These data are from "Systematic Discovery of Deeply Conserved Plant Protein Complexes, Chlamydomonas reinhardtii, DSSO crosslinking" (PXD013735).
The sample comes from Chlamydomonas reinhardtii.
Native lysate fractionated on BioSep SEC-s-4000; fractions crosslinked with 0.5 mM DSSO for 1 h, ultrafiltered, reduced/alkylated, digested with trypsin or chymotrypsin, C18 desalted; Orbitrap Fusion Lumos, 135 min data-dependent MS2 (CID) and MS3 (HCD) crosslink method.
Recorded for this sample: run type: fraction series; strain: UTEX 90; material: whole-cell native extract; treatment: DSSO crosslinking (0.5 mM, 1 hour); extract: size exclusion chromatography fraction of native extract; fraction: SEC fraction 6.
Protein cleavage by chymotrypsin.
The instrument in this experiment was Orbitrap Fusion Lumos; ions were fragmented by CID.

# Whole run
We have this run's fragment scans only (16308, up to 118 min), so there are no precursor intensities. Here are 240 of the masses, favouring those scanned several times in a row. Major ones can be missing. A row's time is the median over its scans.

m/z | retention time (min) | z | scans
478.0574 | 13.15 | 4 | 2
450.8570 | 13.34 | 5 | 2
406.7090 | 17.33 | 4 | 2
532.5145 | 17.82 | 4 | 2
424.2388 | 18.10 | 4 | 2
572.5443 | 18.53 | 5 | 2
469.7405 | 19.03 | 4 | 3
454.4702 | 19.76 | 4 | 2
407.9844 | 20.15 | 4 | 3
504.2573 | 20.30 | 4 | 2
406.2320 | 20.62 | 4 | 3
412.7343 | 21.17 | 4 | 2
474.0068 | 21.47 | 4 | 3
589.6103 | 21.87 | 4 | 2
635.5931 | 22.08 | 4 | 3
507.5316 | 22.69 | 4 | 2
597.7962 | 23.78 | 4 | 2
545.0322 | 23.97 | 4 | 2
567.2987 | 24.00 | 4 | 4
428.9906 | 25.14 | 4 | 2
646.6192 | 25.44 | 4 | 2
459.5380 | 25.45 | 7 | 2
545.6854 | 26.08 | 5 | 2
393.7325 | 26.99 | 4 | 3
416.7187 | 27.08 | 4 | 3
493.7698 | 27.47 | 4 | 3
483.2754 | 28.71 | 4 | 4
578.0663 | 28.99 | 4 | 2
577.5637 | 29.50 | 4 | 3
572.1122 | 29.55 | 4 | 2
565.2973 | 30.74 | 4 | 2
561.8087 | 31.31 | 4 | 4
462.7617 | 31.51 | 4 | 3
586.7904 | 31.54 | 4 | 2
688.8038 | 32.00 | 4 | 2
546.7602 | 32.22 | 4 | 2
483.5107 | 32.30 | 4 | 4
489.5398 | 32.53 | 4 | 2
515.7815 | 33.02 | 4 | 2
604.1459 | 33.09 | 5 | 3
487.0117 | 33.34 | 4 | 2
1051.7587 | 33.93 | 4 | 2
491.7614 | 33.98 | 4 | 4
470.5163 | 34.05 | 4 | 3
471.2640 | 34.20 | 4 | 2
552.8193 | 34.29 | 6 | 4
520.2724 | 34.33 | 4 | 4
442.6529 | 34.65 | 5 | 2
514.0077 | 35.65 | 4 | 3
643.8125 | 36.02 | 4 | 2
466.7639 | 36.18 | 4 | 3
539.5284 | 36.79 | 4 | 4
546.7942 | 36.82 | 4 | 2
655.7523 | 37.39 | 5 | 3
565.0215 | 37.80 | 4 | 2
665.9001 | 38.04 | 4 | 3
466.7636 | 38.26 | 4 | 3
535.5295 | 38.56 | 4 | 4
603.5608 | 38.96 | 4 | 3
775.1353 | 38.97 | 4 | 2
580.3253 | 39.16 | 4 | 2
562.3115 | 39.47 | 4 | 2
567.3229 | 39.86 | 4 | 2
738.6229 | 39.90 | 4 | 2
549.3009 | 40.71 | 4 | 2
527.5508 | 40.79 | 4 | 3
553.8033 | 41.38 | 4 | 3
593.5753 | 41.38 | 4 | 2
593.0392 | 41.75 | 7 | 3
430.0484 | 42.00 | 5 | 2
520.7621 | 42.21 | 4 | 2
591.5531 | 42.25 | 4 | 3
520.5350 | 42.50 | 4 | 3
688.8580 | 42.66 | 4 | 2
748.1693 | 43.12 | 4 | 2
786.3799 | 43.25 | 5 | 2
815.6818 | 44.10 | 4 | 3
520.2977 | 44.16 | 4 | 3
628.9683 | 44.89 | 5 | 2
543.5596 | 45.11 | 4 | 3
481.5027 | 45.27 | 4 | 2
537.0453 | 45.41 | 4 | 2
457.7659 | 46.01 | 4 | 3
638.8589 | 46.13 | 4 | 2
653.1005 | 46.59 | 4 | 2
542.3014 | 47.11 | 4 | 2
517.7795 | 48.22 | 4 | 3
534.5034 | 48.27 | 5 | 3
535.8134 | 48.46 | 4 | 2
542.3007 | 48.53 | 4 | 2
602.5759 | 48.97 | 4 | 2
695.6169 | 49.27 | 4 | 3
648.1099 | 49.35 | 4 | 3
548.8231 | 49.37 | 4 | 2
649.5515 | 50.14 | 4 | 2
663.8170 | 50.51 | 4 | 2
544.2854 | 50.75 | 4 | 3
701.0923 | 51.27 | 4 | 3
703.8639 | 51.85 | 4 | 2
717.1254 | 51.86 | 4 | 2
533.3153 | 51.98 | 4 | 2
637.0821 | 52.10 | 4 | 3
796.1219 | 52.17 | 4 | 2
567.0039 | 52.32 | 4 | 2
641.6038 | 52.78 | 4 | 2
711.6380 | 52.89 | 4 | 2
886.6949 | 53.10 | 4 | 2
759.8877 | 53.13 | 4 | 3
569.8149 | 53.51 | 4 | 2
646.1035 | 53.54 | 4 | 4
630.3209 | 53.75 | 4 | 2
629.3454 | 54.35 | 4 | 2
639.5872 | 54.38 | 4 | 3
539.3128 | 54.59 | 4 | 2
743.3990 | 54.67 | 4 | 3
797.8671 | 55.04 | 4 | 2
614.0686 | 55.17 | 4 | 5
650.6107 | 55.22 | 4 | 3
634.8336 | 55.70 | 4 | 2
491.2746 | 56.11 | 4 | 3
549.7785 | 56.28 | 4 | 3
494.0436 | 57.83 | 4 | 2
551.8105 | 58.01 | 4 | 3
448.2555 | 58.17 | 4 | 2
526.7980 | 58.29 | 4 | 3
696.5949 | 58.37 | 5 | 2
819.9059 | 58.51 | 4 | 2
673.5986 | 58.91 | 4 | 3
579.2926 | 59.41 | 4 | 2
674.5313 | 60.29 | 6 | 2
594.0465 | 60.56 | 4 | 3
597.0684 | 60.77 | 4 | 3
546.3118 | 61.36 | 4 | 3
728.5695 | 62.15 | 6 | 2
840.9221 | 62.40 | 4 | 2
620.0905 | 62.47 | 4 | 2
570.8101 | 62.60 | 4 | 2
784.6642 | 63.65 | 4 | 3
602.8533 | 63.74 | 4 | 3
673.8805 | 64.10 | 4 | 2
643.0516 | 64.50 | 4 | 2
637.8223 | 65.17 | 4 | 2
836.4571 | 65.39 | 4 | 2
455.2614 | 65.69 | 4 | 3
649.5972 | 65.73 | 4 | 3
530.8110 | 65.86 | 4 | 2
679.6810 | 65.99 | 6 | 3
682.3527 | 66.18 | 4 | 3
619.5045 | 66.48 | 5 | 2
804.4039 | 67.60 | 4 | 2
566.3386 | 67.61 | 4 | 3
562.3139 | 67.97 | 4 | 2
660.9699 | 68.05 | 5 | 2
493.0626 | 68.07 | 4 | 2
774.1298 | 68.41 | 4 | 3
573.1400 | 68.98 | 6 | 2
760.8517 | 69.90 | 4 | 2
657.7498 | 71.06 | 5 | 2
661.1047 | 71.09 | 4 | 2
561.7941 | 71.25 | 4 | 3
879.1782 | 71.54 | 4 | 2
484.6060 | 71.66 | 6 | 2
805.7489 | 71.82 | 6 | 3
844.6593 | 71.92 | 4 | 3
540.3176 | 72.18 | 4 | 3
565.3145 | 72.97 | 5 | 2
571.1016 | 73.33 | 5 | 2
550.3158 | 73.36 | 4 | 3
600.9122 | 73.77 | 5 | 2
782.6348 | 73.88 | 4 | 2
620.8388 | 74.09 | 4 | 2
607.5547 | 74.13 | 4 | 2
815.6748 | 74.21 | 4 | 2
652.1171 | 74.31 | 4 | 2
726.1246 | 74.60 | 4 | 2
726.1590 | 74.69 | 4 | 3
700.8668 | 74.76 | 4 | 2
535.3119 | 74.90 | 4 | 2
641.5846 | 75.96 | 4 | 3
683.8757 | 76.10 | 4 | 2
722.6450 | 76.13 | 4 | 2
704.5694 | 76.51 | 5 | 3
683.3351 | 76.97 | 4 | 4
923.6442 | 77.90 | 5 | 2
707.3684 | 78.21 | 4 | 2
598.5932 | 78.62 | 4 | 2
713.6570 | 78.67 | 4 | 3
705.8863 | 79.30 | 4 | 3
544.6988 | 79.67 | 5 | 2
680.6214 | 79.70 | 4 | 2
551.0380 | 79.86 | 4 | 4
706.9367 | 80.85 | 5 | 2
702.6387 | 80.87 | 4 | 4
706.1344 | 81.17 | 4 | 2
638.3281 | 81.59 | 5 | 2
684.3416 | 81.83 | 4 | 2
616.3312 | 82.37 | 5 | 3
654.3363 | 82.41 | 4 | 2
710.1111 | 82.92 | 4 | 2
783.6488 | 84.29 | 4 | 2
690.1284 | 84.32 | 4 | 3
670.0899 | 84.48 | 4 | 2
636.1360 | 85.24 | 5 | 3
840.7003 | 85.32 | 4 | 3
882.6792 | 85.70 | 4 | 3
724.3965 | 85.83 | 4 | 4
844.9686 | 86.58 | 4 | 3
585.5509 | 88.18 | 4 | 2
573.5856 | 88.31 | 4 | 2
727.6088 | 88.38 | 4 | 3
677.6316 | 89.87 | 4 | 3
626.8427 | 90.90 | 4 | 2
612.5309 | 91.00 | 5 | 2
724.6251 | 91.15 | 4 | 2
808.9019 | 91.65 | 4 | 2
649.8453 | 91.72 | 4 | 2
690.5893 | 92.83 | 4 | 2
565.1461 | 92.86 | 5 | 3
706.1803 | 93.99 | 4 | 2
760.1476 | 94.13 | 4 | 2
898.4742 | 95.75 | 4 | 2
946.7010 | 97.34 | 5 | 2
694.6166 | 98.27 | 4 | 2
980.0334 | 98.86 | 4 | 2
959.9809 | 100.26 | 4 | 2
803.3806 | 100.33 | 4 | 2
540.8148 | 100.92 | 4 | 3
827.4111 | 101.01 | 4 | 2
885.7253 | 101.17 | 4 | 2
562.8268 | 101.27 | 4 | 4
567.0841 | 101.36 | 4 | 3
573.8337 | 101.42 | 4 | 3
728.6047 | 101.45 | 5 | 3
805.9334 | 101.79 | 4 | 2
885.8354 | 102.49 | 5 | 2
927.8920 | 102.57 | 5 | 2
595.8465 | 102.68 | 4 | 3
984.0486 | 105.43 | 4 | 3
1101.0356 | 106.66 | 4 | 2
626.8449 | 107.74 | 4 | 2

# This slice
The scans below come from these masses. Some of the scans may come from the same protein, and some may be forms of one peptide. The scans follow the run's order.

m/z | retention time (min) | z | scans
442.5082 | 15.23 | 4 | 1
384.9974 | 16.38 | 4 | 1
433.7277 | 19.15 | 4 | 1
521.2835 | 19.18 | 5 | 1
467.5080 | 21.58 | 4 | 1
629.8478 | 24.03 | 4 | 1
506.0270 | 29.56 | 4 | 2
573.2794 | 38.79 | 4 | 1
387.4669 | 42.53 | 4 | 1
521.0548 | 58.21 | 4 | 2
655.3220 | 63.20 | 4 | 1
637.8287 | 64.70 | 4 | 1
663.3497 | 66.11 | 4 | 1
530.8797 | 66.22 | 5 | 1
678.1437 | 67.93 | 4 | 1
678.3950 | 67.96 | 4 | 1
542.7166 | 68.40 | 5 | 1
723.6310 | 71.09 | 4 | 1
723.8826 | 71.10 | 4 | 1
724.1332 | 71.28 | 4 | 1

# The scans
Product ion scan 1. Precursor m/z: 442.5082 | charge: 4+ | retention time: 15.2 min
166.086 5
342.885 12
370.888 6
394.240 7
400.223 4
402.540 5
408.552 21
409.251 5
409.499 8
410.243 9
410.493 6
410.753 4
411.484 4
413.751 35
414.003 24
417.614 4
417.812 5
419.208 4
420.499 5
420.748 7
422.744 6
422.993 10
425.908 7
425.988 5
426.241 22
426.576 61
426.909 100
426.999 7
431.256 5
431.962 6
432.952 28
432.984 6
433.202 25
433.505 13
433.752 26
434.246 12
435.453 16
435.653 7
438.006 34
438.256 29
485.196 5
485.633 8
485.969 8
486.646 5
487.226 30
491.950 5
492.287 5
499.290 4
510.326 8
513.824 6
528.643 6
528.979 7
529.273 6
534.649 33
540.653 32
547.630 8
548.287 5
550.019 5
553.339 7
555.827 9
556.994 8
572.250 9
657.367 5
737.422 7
What each peak is:
| m/z | ion |
|---|---|
| 166.086 | y1 |
| 342.885 | b9 3+ |
| 370.888 | y10 3+ |
| 413.751 | y15 4+ |
| 414.003 | y15 4+ 13C |
| 438.006 | parent-H2O 4+ |
| 438.256 | parent-NH3 4+ |
| 491.950 | b14 3+ |
| 492.287 | b14 3+ 13C |
| 499.290 | y9 2+ |
| 513.824 | b9 2+ |
| 529.273 | b5 |
| 534.649 | b15 3+ |
| 555.827 | y10 2+ |
| 657.367 | b6 |
| 737.422 | b14 2+ |
Top hit: DARSVKIKKTGSTTKF, probability 0.80
Protein: 60S ribosomal protein L38 (CHLRE_07g325746v5, Q8GUQ9), if the peptide is right

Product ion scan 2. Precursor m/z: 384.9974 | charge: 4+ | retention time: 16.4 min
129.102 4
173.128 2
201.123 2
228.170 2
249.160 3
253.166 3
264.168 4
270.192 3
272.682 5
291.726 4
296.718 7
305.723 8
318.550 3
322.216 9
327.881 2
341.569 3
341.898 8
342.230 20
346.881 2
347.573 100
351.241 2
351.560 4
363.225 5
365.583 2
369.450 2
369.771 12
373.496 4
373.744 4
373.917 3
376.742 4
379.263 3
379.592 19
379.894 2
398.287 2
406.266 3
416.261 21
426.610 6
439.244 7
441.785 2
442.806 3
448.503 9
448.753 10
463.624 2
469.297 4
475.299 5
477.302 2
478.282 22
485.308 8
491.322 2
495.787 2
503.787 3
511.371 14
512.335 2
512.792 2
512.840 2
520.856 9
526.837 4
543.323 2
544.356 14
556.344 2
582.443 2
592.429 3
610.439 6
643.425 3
What each peak is:
| m/z | ion |
|---|---|
| 327.881 | b9 3+ |
| 351.560 | b10 3+ |
| 406.266 | b7 2+ |
| 426.610 | b12 3+ |
| 441.785 | b8 2+ |
| 469.297 | b13 3+ |
| 485.308 | y4 |
| 491.322 | b9 2+ |
| 526.837 | b10 2+ |
| 556.344 | y5 |
Top hit: ARRIVSKAVAPKQL, probability 0.85
Protein: Uncharacterized protein (CHLRE_07g344900v5, A0A2K3DKV6)

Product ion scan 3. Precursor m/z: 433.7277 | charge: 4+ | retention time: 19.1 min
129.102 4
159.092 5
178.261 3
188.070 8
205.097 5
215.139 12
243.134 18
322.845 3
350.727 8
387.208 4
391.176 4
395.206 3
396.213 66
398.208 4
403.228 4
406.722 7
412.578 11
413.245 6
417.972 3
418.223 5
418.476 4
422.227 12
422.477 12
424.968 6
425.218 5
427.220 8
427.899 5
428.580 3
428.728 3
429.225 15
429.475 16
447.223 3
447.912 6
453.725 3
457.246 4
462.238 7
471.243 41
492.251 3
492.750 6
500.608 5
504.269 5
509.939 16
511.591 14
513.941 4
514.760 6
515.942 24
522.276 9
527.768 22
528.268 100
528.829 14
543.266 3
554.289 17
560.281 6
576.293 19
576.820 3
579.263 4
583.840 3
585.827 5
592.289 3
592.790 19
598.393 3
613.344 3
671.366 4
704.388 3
What each peak is:
| m/z | ion |
|---|---|
| 159.092 | imm. W |
| 205.097 | y1 |
| 387.208 | y6-H2O 2+ |
| 391.176 | y2 |
| 396.213 | y6 2+ |
| 398.208 | b8-NH3 2+ |
| 406.722 | b8 2+ |
| 429.225 | parent-H2O 4+ |
| 429.475 | parent-NH3 4+ |
| 447.912 | b13 3+ |
| 462.238 | b9-H2O 2+ |
| 471.243 | b9 2+ |
| 509.939 | b14 3+ |
| 511.591 | y13 3+ |
| 514.760 | b10 2+ |
| 554.289 | y14 3+ |
| 560.281 | y9 2+ |
| 576.293 | y4 |
| 613.344 | b6 |
| 671.366 | b13 2+ |
| 704.388 | y5 |
Top hit: AKRAGEAQESKGKWW, probability 0.99
Protein: ATP syntase-associated protein ASA1 (Asa1, Q85KI7)

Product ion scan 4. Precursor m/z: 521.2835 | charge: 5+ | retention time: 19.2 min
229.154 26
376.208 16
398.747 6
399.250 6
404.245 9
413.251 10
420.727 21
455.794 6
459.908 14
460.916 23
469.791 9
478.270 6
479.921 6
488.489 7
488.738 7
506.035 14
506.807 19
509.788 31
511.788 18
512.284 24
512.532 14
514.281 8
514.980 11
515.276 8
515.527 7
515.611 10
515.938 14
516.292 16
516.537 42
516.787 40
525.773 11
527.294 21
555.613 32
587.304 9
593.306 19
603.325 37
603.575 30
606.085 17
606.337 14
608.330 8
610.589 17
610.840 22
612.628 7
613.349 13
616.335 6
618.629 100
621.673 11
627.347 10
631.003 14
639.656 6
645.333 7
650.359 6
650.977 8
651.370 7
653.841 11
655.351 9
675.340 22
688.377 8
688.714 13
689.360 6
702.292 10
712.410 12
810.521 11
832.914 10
What each peak is:
| m/z | ion |
|---|---|
| 404.245 | b7-H2O 2+ |
| 413.251 | b7 2+ |
| 459.908 | y13 3+ |
| 469.791 | b8 2+ |
| 478.270 | y4 |
| 527.294 | b4 |
| 555.613 | y16 3+ |
| 593.306 | y17 3+ |
| 613.349 | b11 2+ |
| 631.003 | y18 3+ |
| 645.333 | y12-NH3 2+ |
| 653.841 | y12 2+ |
| 689.360 | y13 2+ |
| 712.410 | b6 |
| 832.914 | y16 2+ |
Top hit: RQLEGKLLGTEAGNSKGKEQPAKY, probability 0.90
Protein: Nop domain-containing protein (CHLRE_10g441400v5, A0A2K3DAI9)

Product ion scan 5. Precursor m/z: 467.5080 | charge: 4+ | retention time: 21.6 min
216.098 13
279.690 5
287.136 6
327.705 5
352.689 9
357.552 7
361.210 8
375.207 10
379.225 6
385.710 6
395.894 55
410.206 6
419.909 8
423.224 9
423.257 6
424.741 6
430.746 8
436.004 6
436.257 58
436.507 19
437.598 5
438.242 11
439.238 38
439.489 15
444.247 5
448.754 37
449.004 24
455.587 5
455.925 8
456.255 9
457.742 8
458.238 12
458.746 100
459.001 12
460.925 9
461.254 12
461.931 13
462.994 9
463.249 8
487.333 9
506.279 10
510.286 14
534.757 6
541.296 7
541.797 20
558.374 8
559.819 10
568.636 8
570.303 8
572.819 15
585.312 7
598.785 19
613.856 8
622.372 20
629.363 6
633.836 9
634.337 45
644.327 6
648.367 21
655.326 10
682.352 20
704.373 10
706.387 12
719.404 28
What each peak is:
| m/z | ion |
|---|---|
| 279.690 | y5 2+ |
| 357.552 | y10 3+ |
| 395.894 | y11 3+ |
| 438.242 | b4-H2O |
| 456.255 | b4 |
| 463.249 | parent-NH3 4+ |
| 487.333 | y4 |
| 534.757 | b9 2+ |
| 558.374 | y5 |
| 598.785 | b11 2+ |
| 655.326 | b12 2+ |
| 682.352 | b6 |
| 706.387 | y13 2+ |
Top hit: REAVPEDRDGALAKRAL, probability 0.90
Protein: 3'-5' exonuclease domain-containing protein (CHLRE_16g672100v5, A0A2K3CVN6)

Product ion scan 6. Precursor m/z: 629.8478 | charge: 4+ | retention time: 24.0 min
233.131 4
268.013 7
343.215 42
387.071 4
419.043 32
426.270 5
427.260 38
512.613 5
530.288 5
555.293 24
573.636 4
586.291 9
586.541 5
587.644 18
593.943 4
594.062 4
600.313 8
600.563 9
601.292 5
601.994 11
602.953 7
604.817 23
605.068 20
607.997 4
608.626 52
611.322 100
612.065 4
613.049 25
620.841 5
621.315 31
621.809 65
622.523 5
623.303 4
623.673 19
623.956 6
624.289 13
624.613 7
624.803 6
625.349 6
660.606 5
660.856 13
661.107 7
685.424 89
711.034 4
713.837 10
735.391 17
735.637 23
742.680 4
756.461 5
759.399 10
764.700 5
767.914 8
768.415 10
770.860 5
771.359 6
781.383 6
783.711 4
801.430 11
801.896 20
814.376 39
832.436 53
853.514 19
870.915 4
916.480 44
What each peak is:
| m/z | ion |
|---|---|
| 343.215 | y7 2+ |
| 427.260 | y9 2+ |
| 555.293 | b16 3+ |
| 587.644 | b17 3+ |
| 607.997 | y17 3+ |
| 611.322 | b18 3+ |
| 625.349 | parent-H2O 4+ |
| 660.856 | y13-H2O 2+ |
| 685.424 | y7 |
| 756.461 | y8 |
| 759.399 | b15-NH3 2+ |
| 767.914 | b15 2+ |
| 768.415 | b15 2+ 13C |
| 832.436 | b16 2+ |
| 853.514 | y9 |
| 916.480 | b18 2+ |
Top hit: GAPKAAKAEEPKQVEEPAPAKVGTL, probability 0.60
Protein: Uncharacterized protein (CHLRE_02g081250v5, A0A2K3E0L8), if the peptide is right

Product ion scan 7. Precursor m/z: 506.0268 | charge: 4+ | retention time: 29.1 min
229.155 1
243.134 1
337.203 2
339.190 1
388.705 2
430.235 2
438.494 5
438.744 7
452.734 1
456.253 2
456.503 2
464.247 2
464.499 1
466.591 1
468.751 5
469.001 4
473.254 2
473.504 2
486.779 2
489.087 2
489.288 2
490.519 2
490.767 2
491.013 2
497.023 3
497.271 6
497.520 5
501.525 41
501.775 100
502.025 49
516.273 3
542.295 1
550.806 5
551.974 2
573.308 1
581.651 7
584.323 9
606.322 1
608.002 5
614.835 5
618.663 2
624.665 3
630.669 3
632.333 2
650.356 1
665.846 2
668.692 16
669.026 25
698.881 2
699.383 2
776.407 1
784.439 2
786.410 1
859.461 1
What each peak is:
| m/z | ion |
|---|---|
| 243.134 | y2-H2O |
| 337.203 | y5 2+ |
| 388.705 | b8-NH3 2+ |
| 430.235 | y7 2+ |
| 438.494 | y15 4+ |
| 438.744 | y15 4+ 13C |
| 452.734 | b9-NH3 2+ |
| 456.253 | y16 4+ |
| 456.503 | y16 4+ 13C |
| 486.779 | y8 2+ |
| 501.525 | parent-H2O 4+ |
| 501.775 | parent-NH3 4+ |
| 502.025 | parent-NH3 4+ 13C |
| 516.273 | b10-H2O 2+ |
| 542.295 | y9-NH3 2+ |
| 550.806 | y9 2+ |
| 551.974 | y14 3+ |
| 573.308 | b11-NH3 2+ |
| 584.323 | y15 3+ |
| 606.322 | y10-NH3 2+ |
| 608.002 | y16 3+ |
| 614.835 | y10 2+ |
| 630.669 | b17 3+ |
| 650.356 | y11 2+ |
| 665.846 | b13-H2O 2+ |
| 698.881 | y12 2+ |
| 699.383 | y12 2+ 13C |
| 776.407 | b8-NH3 |
| 859.461 | y7 |
Top hit: QAAPRTPAQQIADRQKEL, probability 0.99
Protein: ATP syntase-associated protein ASA1 (Asa1, Q85KI7)

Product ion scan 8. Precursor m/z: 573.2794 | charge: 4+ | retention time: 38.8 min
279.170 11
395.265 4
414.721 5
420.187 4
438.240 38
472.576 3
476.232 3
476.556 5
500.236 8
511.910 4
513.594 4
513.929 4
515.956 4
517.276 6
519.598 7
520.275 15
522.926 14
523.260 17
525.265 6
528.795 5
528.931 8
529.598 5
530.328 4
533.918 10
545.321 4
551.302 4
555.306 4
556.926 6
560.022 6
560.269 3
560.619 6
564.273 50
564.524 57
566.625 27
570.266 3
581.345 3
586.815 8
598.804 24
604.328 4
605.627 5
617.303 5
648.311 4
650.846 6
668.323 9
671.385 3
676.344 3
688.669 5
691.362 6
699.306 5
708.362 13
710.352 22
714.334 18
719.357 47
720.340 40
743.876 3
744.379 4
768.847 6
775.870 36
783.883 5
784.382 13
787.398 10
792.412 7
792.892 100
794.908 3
What each peak is:
| m/z | ion |
|---|---|
| 420.187 | b8-H2O 2+ |
| 476.232 | y5 |
| 476.556 | b13 3+ |
| 500.236 | b14 3+ |
| 533.918 | b15 3+ |
| 551.302 | y11-H2O 2+ |
| 570.266 | b5 |
| 586.815 | y12-H2O 2+ |
| 604.328 | y6 |
| 605.627 | b17 3+ |
| 648.311 | b19 3+ |
| 650.846 | y13-H2O 2+ |
| 691.362 | y7 |
| 699.306 | b6 |
| 708.362 | y14-H2O 2+ |
| 714.334 | b13 2+ |
| 720.340 | b21 3+ |
| 743.876 | y15-H2O 2+ |
| 744.379 | y15-NH3 2+ |
| 787.398 | y16-H2O 2+ |
| 792.412 | y8 |
Top hit: AHVDFESADQAQKATSKAGSEL, probability 0.90
Protein: RRM domain-containing protein (CHLRE_06g275100v5, A0A2K3DNK6)

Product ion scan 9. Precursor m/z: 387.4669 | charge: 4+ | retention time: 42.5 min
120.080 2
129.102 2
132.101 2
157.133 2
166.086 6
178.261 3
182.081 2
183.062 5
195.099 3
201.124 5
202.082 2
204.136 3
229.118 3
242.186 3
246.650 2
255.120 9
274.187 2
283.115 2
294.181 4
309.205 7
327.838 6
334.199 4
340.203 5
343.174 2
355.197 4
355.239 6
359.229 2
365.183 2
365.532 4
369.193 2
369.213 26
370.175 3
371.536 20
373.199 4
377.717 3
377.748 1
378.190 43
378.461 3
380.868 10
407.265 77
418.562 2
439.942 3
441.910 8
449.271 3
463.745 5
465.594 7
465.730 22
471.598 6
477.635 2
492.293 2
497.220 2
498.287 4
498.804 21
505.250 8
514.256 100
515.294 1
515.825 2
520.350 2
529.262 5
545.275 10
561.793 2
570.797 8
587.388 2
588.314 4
What each peak is:
| m/z | ion |
|---|---|
| 120.080 | imm. F |
| 166.086 | y1 |
| 201.124 | internal DL-CO |
| 204.136 | y3 2+ |
| 229.118 | internal DL |
| 242.186 | internal LK |
| 294.181 | y2 |
| 309.205 | y5 2+ |
| 340.203 | y9 3+ |
| 343.174 | b10 3+ |
| 380.868 | b11 3+ |
| 407.265 | y3 |
| 418.562 | b12 3+ |
| 465.730 | b9 2+ |
| 505.250 | b10-H2O 2+ |
| 514.256 | b10 2+ |
| 520.350 | y4 |
| 529.262 | b5 |
| 561.793 | b11-H2O 2+ |
| 570.797 | b11 2+ |
Top hit: KDLGDSKGEPLLKF, probability 0.90
Protein: ATP syntase-associated protein ASA1 (Asa1, Q85KI7)

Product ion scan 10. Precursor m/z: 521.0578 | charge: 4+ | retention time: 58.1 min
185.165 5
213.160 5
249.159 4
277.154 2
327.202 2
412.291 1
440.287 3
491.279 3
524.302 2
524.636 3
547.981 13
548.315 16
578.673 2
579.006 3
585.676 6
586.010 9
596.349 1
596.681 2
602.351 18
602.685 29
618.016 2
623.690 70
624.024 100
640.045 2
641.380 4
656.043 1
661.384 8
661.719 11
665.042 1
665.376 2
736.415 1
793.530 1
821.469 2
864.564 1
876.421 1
What each peak is:
| m/z | ion |
|---|---|
| 185.165 | a2 |
| 213.160 | b2 |
| 327.202 | b3 |
| 412.291 | y4-H2O |
| 440.287 | b4 |
| 491.279 | y14 3+ |
| 524.302 | y15 3+ |
| 524.636 | y15 3+ 13C |
| 547.981 | y16 3+ |
| 548.315 | y16 3+ 13C |
| 585.676 | y17 3+ |
| 586.010 | y17 3+ 13C |
| 623.690 | y18 3+ |
| 624.024 | y18 3+ 13C |
| 661.384 | y19 3+ |
| 661.719 | y19 3+ 13C |
| 736.415 | y14 2+ |
| 821.469 | y16 2+ |
Top hit: VLNIAVGESGDRLQKAAKVL, probability 0.90
Protein: Uncharacterized protein (CHLRE_01g027000v5, A8HQ81)

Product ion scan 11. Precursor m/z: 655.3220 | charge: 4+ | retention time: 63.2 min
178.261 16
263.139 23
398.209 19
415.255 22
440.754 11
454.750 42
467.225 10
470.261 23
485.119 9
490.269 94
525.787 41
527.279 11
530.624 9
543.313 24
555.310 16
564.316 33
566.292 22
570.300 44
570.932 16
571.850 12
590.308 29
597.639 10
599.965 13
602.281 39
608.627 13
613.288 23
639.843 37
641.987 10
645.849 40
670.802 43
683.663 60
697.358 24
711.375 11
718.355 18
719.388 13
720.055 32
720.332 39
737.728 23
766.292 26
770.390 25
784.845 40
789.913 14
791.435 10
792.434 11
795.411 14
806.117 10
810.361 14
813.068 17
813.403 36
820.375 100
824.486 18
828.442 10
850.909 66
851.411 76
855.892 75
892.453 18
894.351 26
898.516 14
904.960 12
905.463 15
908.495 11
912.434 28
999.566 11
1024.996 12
What each peak is:
| m/z | ion |
|---|---|
| 398.209 | b7 2+ |
| 454.750 | b8 2+ |
| 467.225 | y3 |
| 490.269 | b9 2+ |
| 525.787 | b10 2+ |
| 566.292 | y4 |
| 570.300 | b5 |
| 570.932 | y15 3+ |
| 590.308 | b11 2+ |
| 608.627 | y16 3+ |
| 613.288 | y10 2+ |
| 639.843 | b12 2+ |
| 641.987 | b18 3+ |
| 670.802 | y11 2+ |
| 683.663 | y18 3+ |
| 697.358 | b13 2+ |
| 720.332 | y12 2+ |
| 789.913 | b15 2+ |
| 795.411 | b7 |
| 810.361 | y6 |
| 813.068 | b22 3+ |
| 813.403 | b22 3+ 13C |
| 820.375 | y14 2+ |
| 855.892 | y15 2+ |
| 904.960 | b17 2+ |
| 905.463 | b17 2+ 13C |
| 908.495 | b8 |
| 912.434 | y16 2+ |
| 1024.996 | y18 2+ |
Top hit: GRENIPQIAAEVDGKTEDEVREY, probability 0.99
Protein: Chromatin-remodelling complex ATPase ISWI2 (CHLRE_12g508150v5, Q4JLR9)

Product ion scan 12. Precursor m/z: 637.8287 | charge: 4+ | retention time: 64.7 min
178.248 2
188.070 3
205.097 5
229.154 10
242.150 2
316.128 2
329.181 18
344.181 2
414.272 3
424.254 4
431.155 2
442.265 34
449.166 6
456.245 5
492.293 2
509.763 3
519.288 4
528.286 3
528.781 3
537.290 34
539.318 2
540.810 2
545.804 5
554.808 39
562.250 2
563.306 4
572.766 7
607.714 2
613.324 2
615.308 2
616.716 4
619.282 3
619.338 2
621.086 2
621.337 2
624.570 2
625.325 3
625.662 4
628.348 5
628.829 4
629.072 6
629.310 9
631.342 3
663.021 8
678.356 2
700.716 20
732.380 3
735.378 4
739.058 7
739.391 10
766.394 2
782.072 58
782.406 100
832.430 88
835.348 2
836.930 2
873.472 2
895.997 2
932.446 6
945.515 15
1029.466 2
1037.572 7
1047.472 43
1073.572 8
What each peak is:
| m/z | ion |
|---|---|
| 205.097 | y1 |
| 316.128 | y2-H2O |
| 431.155 | y3-H2O |
| 449.166 | y3 |
| 509.763 | b10 2+ |
| 562.250 | y4 |
| 625.325 | b18 3+ |
| 625.662 | b18 3+ 13C |
| 663.021 | b19 3+ |
| 700.716 | b20 3+ |
| 739.058 | b21 3+ |
| 739.391 | b21 3+ 13C |
| 782.072 | b22 3+ |
| 782.406 | b22 3+ 13C |
| 836.930 | y15 2+ |
Top hit: KVEFSEGVAAPKNKESTALLDEW, probability 0.90
Protein: ATP syntase-associated protein ASA1 (Asa1, Q85KI7)

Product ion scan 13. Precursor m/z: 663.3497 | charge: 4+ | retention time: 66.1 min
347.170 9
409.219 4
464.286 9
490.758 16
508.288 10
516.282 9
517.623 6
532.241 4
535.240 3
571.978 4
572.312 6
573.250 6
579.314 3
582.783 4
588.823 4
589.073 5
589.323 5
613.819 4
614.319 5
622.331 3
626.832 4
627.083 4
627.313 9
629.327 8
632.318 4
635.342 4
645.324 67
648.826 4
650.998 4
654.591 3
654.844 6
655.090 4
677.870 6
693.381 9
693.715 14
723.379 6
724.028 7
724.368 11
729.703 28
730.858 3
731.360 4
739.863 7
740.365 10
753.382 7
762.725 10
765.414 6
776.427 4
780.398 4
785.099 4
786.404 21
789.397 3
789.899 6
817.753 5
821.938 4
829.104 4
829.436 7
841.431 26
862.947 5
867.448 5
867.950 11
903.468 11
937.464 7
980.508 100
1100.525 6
What each peak is:
| m/z | ion |
|---|---|
| 464.286 | y4 |
| 517.623 | b14 3+ |
| 532.241 | internal PVYGD |
| 571.978 | b15 3+ |
| 572.312 | b15 3+ 13C |
| 573.250 | b5 |
| 579.314 | y5 |
| 613.819 | b11 2+ |
| 614.319 | b11 2+ 13C |
| 629.327 | b17 3+ |
| 648.826 | y12 2+ |
| 677.870 | b12 2+ |
| 693.381 | y19 3+ |
| 693.715 | y19 3+ 13C |
| 729.703 | b20 3+ |
| 762.725 | b21 3+ |
| 765.414 | y7 |
| 786.404 | b22 3+ |
| 817.753 | y22 3+ |
| 829.104 | b23 3+ |
| 829.436 | b23 3+ 13C |
| 841.431 | y23 3+ |
| 937.464 | y9 |
| 1100.525 | y10 |
Top hit: KAEEDALRAELKPVYGDSVDVAKF, probability 0.99
Protein: ATP syntase-associated protein ASA1 (Asa1, Q85KI7)

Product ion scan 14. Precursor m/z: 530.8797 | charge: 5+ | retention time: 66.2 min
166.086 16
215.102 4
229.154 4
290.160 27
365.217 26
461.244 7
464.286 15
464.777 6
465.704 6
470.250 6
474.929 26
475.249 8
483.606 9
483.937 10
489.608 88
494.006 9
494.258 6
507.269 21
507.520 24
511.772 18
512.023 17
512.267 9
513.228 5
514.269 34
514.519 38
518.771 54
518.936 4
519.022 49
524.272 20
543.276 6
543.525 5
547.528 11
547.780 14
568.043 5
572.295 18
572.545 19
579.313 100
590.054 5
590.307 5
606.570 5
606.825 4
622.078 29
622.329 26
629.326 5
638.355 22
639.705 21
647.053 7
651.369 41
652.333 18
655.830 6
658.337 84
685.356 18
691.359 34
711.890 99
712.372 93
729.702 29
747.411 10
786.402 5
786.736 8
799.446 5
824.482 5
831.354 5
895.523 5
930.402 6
The same neutral mass as scan 13, at another charge and at about the same time. Shared peaks include that scan's b17 3+, b20 3+, b22 3+, y4 and y5.
What each peak is:
| m/z | ion |
|---|---|
| 166.086 | y1 |
| 290.160 | y5 2+ |
| 365.217 | y3 |
| 464.286 | y4 |
| 579.313 | y5 |
| 629.326 | b17 3+ |
| 658.337 | b18 3+ |
| 691.359 | b19 3+ |
| 729.702 | b20 3+ |
| 786.402 | b22 3+ |
| 786.736 | b22 3+ 13C |
Top hit: KAEEDALRAELKPVYGDSVDVAKF, probability 0.90
Protein: ATP syntase-associated protein ASA1 (Asa1, Q85KI7)

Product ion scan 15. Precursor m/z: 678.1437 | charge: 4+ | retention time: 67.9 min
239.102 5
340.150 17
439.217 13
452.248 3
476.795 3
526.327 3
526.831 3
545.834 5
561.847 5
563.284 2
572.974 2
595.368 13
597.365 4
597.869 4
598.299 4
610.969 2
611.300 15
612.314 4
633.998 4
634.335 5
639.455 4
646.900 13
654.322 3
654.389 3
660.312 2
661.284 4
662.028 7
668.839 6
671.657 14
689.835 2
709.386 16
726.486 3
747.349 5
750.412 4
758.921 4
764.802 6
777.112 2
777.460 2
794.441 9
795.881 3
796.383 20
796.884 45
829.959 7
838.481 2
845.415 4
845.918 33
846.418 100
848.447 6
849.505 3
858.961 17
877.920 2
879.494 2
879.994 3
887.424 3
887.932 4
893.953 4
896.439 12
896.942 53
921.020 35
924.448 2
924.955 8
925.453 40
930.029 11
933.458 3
What each peak is:
| m/z | ion |
|---|---|
| 452.248 | y4 |
| 476.795 | b9 2+ |
| 526.327 | b10 2+ |
| 526.831 | b10 2+ 13C |
| 561.847 | b11 2+ |
| 597.365 | b12 2+ |
| 597.869 | b12 2+ 13C |
| 639.455 | b6 |
| 646.900 | b13 2+ |
| 662.028 | y19 3+ |
| 709.386 | y13 2+ |
| 726.486 | b7 |
| 750.412 | y7 |
| 758.921 | y14 2+ |
| 794.441 | y15 2+ |
| 829.959 | y16 2+ |
| 879.494 | y17 2+ |
| 879.994 | y17 2+ 13C |
Top hit: AKKVLVSPEVAAVPLKDVDGQLASKF, probability 0.90
Protein: ATP syntase-associated protein ASA1 (Asa1, Q85KI7)

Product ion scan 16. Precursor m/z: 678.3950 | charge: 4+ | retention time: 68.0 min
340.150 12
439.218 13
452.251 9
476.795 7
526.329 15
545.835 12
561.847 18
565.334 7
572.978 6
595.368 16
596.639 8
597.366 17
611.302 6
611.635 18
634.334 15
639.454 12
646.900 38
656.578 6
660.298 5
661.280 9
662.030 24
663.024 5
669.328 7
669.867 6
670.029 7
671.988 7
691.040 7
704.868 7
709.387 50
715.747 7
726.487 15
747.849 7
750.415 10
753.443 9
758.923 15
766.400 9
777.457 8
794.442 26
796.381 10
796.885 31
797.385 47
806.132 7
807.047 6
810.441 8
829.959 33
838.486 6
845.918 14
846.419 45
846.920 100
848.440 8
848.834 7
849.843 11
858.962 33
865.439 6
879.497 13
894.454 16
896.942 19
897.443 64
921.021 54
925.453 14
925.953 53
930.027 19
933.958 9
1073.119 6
What each peak is:
| m/z | ion |
|---|---|
| 452.251 | y4 |
| 476.795 | b9 2+ |
| 526.329 | b10 2+ |
| 561.847 | b11 2+ |
| 565.334 | y5 |
| 597.366 | b12 2+ |
| 639.454 | b6 |
| 646.900 | b13 2+ |
| 662.030 | y19 3+ |
| 691.040 | y20 3+ |
| 709.387 | y13 2+ |
| 715.747 | b21 3+ |
| 726.487 | b7 |
| 750.415 | y7 |
| 753.443 | b22 3+ |
| 758.923 | y14 2+ |
| 794.442 | y15 2+ |
| 806.132 | b24 3+ |
| 829.959 | y16 2+ |
| 848.834 | b25 3+ |
| 865.439 | y8 |
| 879.497 | y17 2+ |
| 1073.119 | b21 2+ |
Top hit: AKKVLVSPEVAAVPLKDVDGQLASKF at M+1, probability 0.99
Protein: ATP syntase-associated protein ASA1 (Asa1, Q85KI7)

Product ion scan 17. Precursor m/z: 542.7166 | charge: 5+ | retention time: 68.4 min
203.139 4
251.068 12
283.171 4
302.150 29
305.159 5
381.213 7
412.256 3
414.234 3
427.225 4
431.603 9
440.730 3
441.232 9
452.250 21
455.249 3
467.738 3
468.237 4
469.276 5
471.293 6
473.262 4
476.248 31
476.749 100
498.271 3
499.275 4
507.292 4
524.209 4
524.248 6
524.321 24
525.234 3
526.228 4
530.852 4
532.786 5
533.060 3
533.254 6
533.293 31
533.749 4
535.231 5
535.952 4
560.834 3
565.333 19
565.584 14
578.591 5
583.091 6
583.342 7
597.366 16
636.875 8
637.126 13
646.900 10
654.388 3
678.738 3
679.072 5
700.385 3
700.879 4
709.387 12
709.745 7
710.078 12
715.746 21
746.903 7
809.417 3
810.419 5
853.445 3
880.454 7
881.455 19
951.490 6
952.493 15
Same neutral mass as scan 15, at another charge and at about the same time. Shared peaks include scan 15's b12 2+, b13 2+, y4 and y13 2+.
What each peak is:
| m/z | ion |
|---|---|
| 283.171 | y5 2+ |
| 381.213 | y3 |
| 431.603 | b13 3+ |
| 452.250 | y4 |
| 473.262 | y13 3+ |
| 565.333 | y5 |
| 597.366 | b12 2+ |
| 646.900 | b13 2+ |
| 700.385 | y13-H2O 2+ |
| 700.879 | y13-NH3 2+ |
| 709.387 | y13 2+ |
| 715.746 | b21 3+ |
Top hit: AKKVLVSPEVAAVPLKDVDGQLASKF, probability 0.60
Protein: ATP syntase-associated protein ASA1 (Asa1, Q85KI7), if the peptide is right

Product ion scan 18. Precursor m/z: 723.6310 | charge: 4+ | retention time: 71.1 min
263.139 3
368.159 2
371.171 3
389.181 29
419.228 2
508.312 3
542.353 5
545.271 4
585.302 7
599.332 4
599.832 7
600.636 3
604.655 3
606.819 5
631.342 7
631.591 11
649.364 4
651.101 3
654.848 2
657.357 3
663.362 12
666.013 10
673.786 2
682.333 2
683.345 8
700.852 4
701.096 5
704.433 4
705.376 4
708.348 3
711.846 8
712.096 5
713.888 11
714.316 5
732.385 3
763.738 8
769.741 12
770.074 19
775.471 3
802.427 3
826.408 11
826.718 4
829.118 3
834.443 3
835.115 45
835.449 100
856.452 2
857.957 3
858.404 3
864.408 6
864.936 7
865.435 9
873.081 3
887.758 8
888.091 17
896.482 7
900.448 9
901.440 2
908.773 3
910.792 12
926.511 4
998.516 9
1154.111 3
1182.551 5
What each peak is:
| m/z | ion |
|---|---|
| 371.171 | y3-H2O |
| 389.181 | y3 |
| 508.312 | internal PVPTL |
| 585.302 | y5 |
| 600.636 | b18 3+ |
| 666.013 | b20 3+ |
| 769.741 | b23 3+ |
| 770.074 | b23 3+ 13C |
| 835.115 | b25 3+ |
| 835.449 | b25 3+ 13C |
| 864.936 | b17 2+ |
| 865.435 | b17 2+ 13C |
| 896.482 | y8 |
| 900.448 | b18 2+ |
| 998.516 | b20 2+ |
| 1154.111 | b23 2+ |
Top hit: WAERKSEAEAAAASKAAAPVPTLPVPSW, probability 0.60
Protein: ATP syntase-associated protein ASA1 (Asa1, Q85KI7), if the peptide is right

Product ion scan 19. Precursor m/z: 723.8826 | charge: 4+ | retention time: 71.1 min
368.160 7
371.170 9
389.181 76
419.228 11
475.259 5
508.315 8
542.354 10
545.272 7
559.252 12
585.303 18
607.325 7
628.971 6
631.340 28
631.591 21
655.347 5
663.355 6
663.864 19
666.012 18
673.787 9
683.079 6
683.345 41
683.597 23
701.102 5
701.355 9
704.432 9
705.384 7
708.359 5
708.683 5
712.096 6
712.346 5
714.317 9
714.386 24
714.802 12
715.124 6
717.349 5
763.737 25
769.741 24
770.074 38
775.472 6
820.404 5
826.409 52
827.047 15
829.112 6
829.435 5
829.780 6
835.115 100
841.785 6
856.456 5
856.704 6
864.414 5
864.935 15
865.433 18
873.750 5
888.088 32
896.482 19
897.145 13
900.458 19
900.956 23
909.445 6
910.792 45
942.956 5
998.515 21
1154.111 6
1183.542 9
What each peak is:
| m/z | ion |
|---|---|
| 371.170 | y3-H2O |
| 389.181 | y3 |
| 508.315 | internal PVPTL |
| 585.303 | y5 |
| 666.012 | b20 3+ |
| 769.741 | b23 3+ |
| 770.074 | b23 3+ 13C |
| 835.115 | b25 3+ |
| 864.935 | b17 2+ |
| 865.433 | b17 2+ 13C |
| 896.482 | y8 |
| 900.458 | b18 2+ |
| 900.956 | b18 2+ 13C |
| 998.515 | b20 2+ |
| 1154.111 | b23 2+ |
Top hit: WAERKSEAEAAAASKAAAPVPTLPVPSW at M+1, probability 0.60
Protein: ATP syntase-associated protein ASA1 (Asa1, Q85KI7), if the peptide is right

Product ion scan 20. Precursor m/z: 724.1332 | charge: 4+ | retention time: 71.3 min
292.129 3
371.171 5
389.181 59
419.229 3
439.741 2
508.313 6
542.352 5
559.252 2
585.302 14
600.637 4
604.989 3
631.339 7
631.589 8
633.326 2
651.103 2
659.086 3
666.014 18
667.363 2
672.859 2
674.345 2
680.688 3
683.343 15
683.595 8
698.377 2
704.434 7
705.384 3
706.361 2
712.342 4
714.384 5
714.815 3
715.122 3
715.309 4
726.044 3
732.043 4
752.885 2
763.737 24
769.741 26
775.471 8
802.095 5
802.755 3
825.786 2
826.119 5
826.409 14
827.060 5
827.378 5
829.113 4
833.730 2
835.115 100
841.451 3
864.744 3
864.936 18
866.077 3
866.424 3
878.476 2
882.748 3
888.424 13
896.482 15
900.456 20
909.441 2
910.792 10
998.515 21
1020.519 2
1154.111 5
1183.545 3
What each peak is:
| m/z | ion |
|---|---|
| 292.129 | y2 |
| 371.171 | y3-H2O |
| 389.181 | y3 |
| 508.313 | internal PVPTL |
| 585.302 | y5 |
| 600.637 | b18 3+ |
| 666.014 | b20 3+ |
| 732.043 | b22 3+ |
| 769.741 | b23 3+ |
| 802.095 | b24 3+ |
| 835.115 | b25 3+ |
| 864.936 | b17 2+ |
| 878.476 | y8-H2O |
| 896.482 | y8 |
| 900.456 | b18 2+ |
| 998.515 | b20 2+ |
| 1154.111 | b23 2+ |
Top hit: WAERKSEAEAAAASKAAAPVPTLPVPSW at M+2, probability 0.90
Protein: ATP syntase-associated protein ASA1 (Asa1, Q85KI7)

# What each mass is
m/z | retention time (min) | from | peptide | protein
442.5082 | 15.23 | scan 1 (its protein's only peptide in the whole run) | DARSVKIKKTGSTTKF (uncertain) | 60S ribosomal protein L38 (Q8GUQ9), if the peptide is right (rests on one peptide)
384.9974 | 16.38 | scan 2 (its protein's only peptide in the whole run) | ARRIVSKAVAPKQL | Uncharacterized protein (A0A2K3DKV6) (rests on one peptide)
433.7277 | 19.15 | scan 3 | AKRAGEAQESKGKWW | Asa1
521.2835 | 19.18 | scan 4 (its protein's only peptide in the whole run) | RQLEGKLLGTEAGNSKGKEQPAKY | Nop domain-containing protein (A0A2K3DAI9) (rests on one peptide)
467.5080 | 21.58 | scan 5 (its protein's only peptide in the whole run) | REAVPEDRDGALAKRAL | 3'-5' exonuclease domain-containing protein (A0A2K3CVN6) (rests on one peptide)
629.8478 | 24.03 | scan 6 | GAPKAAKAEEPKQVEEPAPAKVGTL (uncertain) | Uncharacterized protein (A0A2K3E0L8), if the peptide is right
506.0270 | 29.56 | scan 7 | QAAPRTPAQQIADRQKEL | Asa1
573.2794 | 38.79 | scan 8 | AHVDFESADQAQKATSKAGSEL | RRM domain-containing protein (A0A2K3DNK6)
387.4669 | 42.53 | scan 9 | KDLGDSKGEPLLKF | Asa1
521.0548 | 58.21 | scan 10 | VLNIAVGESGDRLQKAAKVL | Uncharacterized protein (A8HQ81)
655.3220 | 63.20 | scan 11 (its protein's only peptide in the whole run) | GRENIPQIAAEVDGKTEDEVREY | Chromatin-remodelling complex ATPase ISWI2 (Q4JLR9) (rests on one peptide)
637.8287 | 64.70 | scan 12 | KVEFSEGVAAPKNKESTALLDEW | Asa1
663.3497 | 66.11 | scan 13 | KAEEDALRAELKPVYGDSVDVAKF | Asa1
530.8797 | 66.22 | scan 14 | KAEEDALRAELKPVYGDSVDVAKF | Asa1
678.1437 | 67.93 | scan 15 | AKKVLVSPEVAAVPLKDVDGQLASKF | Asa1
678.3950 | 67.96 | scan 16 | AKKVLVSPEVAAVPLKDVDGQLASKF at M+1 | Asa1
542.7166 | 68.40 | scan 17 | AKKVLVSPEVAAVPLKDVDGQLASKF (uncertain) | Asa1, if the peptide is right
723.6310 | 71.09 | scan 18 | WAERKSEAEAAAASKAAAPVPTLPVPSW (uncertain) | Asa1, if the peptide is right
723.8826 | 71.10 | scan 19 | WAERKSEAEAAAASKAAAPVPTLPVPSW at M+1 (uncertain) | Asa1, if the peptide is right
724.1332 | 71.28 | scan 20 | WAERKSEAEAAAASKAAAPVPTLPVPSW at M+2 | Asa1

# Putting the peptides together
- Scans 3, 7, 9, 12, 13, 14, 15, 16 and 20: 7 peptides of ATP syntase-associated protein ASA1 (Asa1, Q85KI7). These scans cover residues 29-51, 69-82, 117-158, 219-244 and 361-402 of its 576 residues. Scans 17, 18 and 19 may belong here too.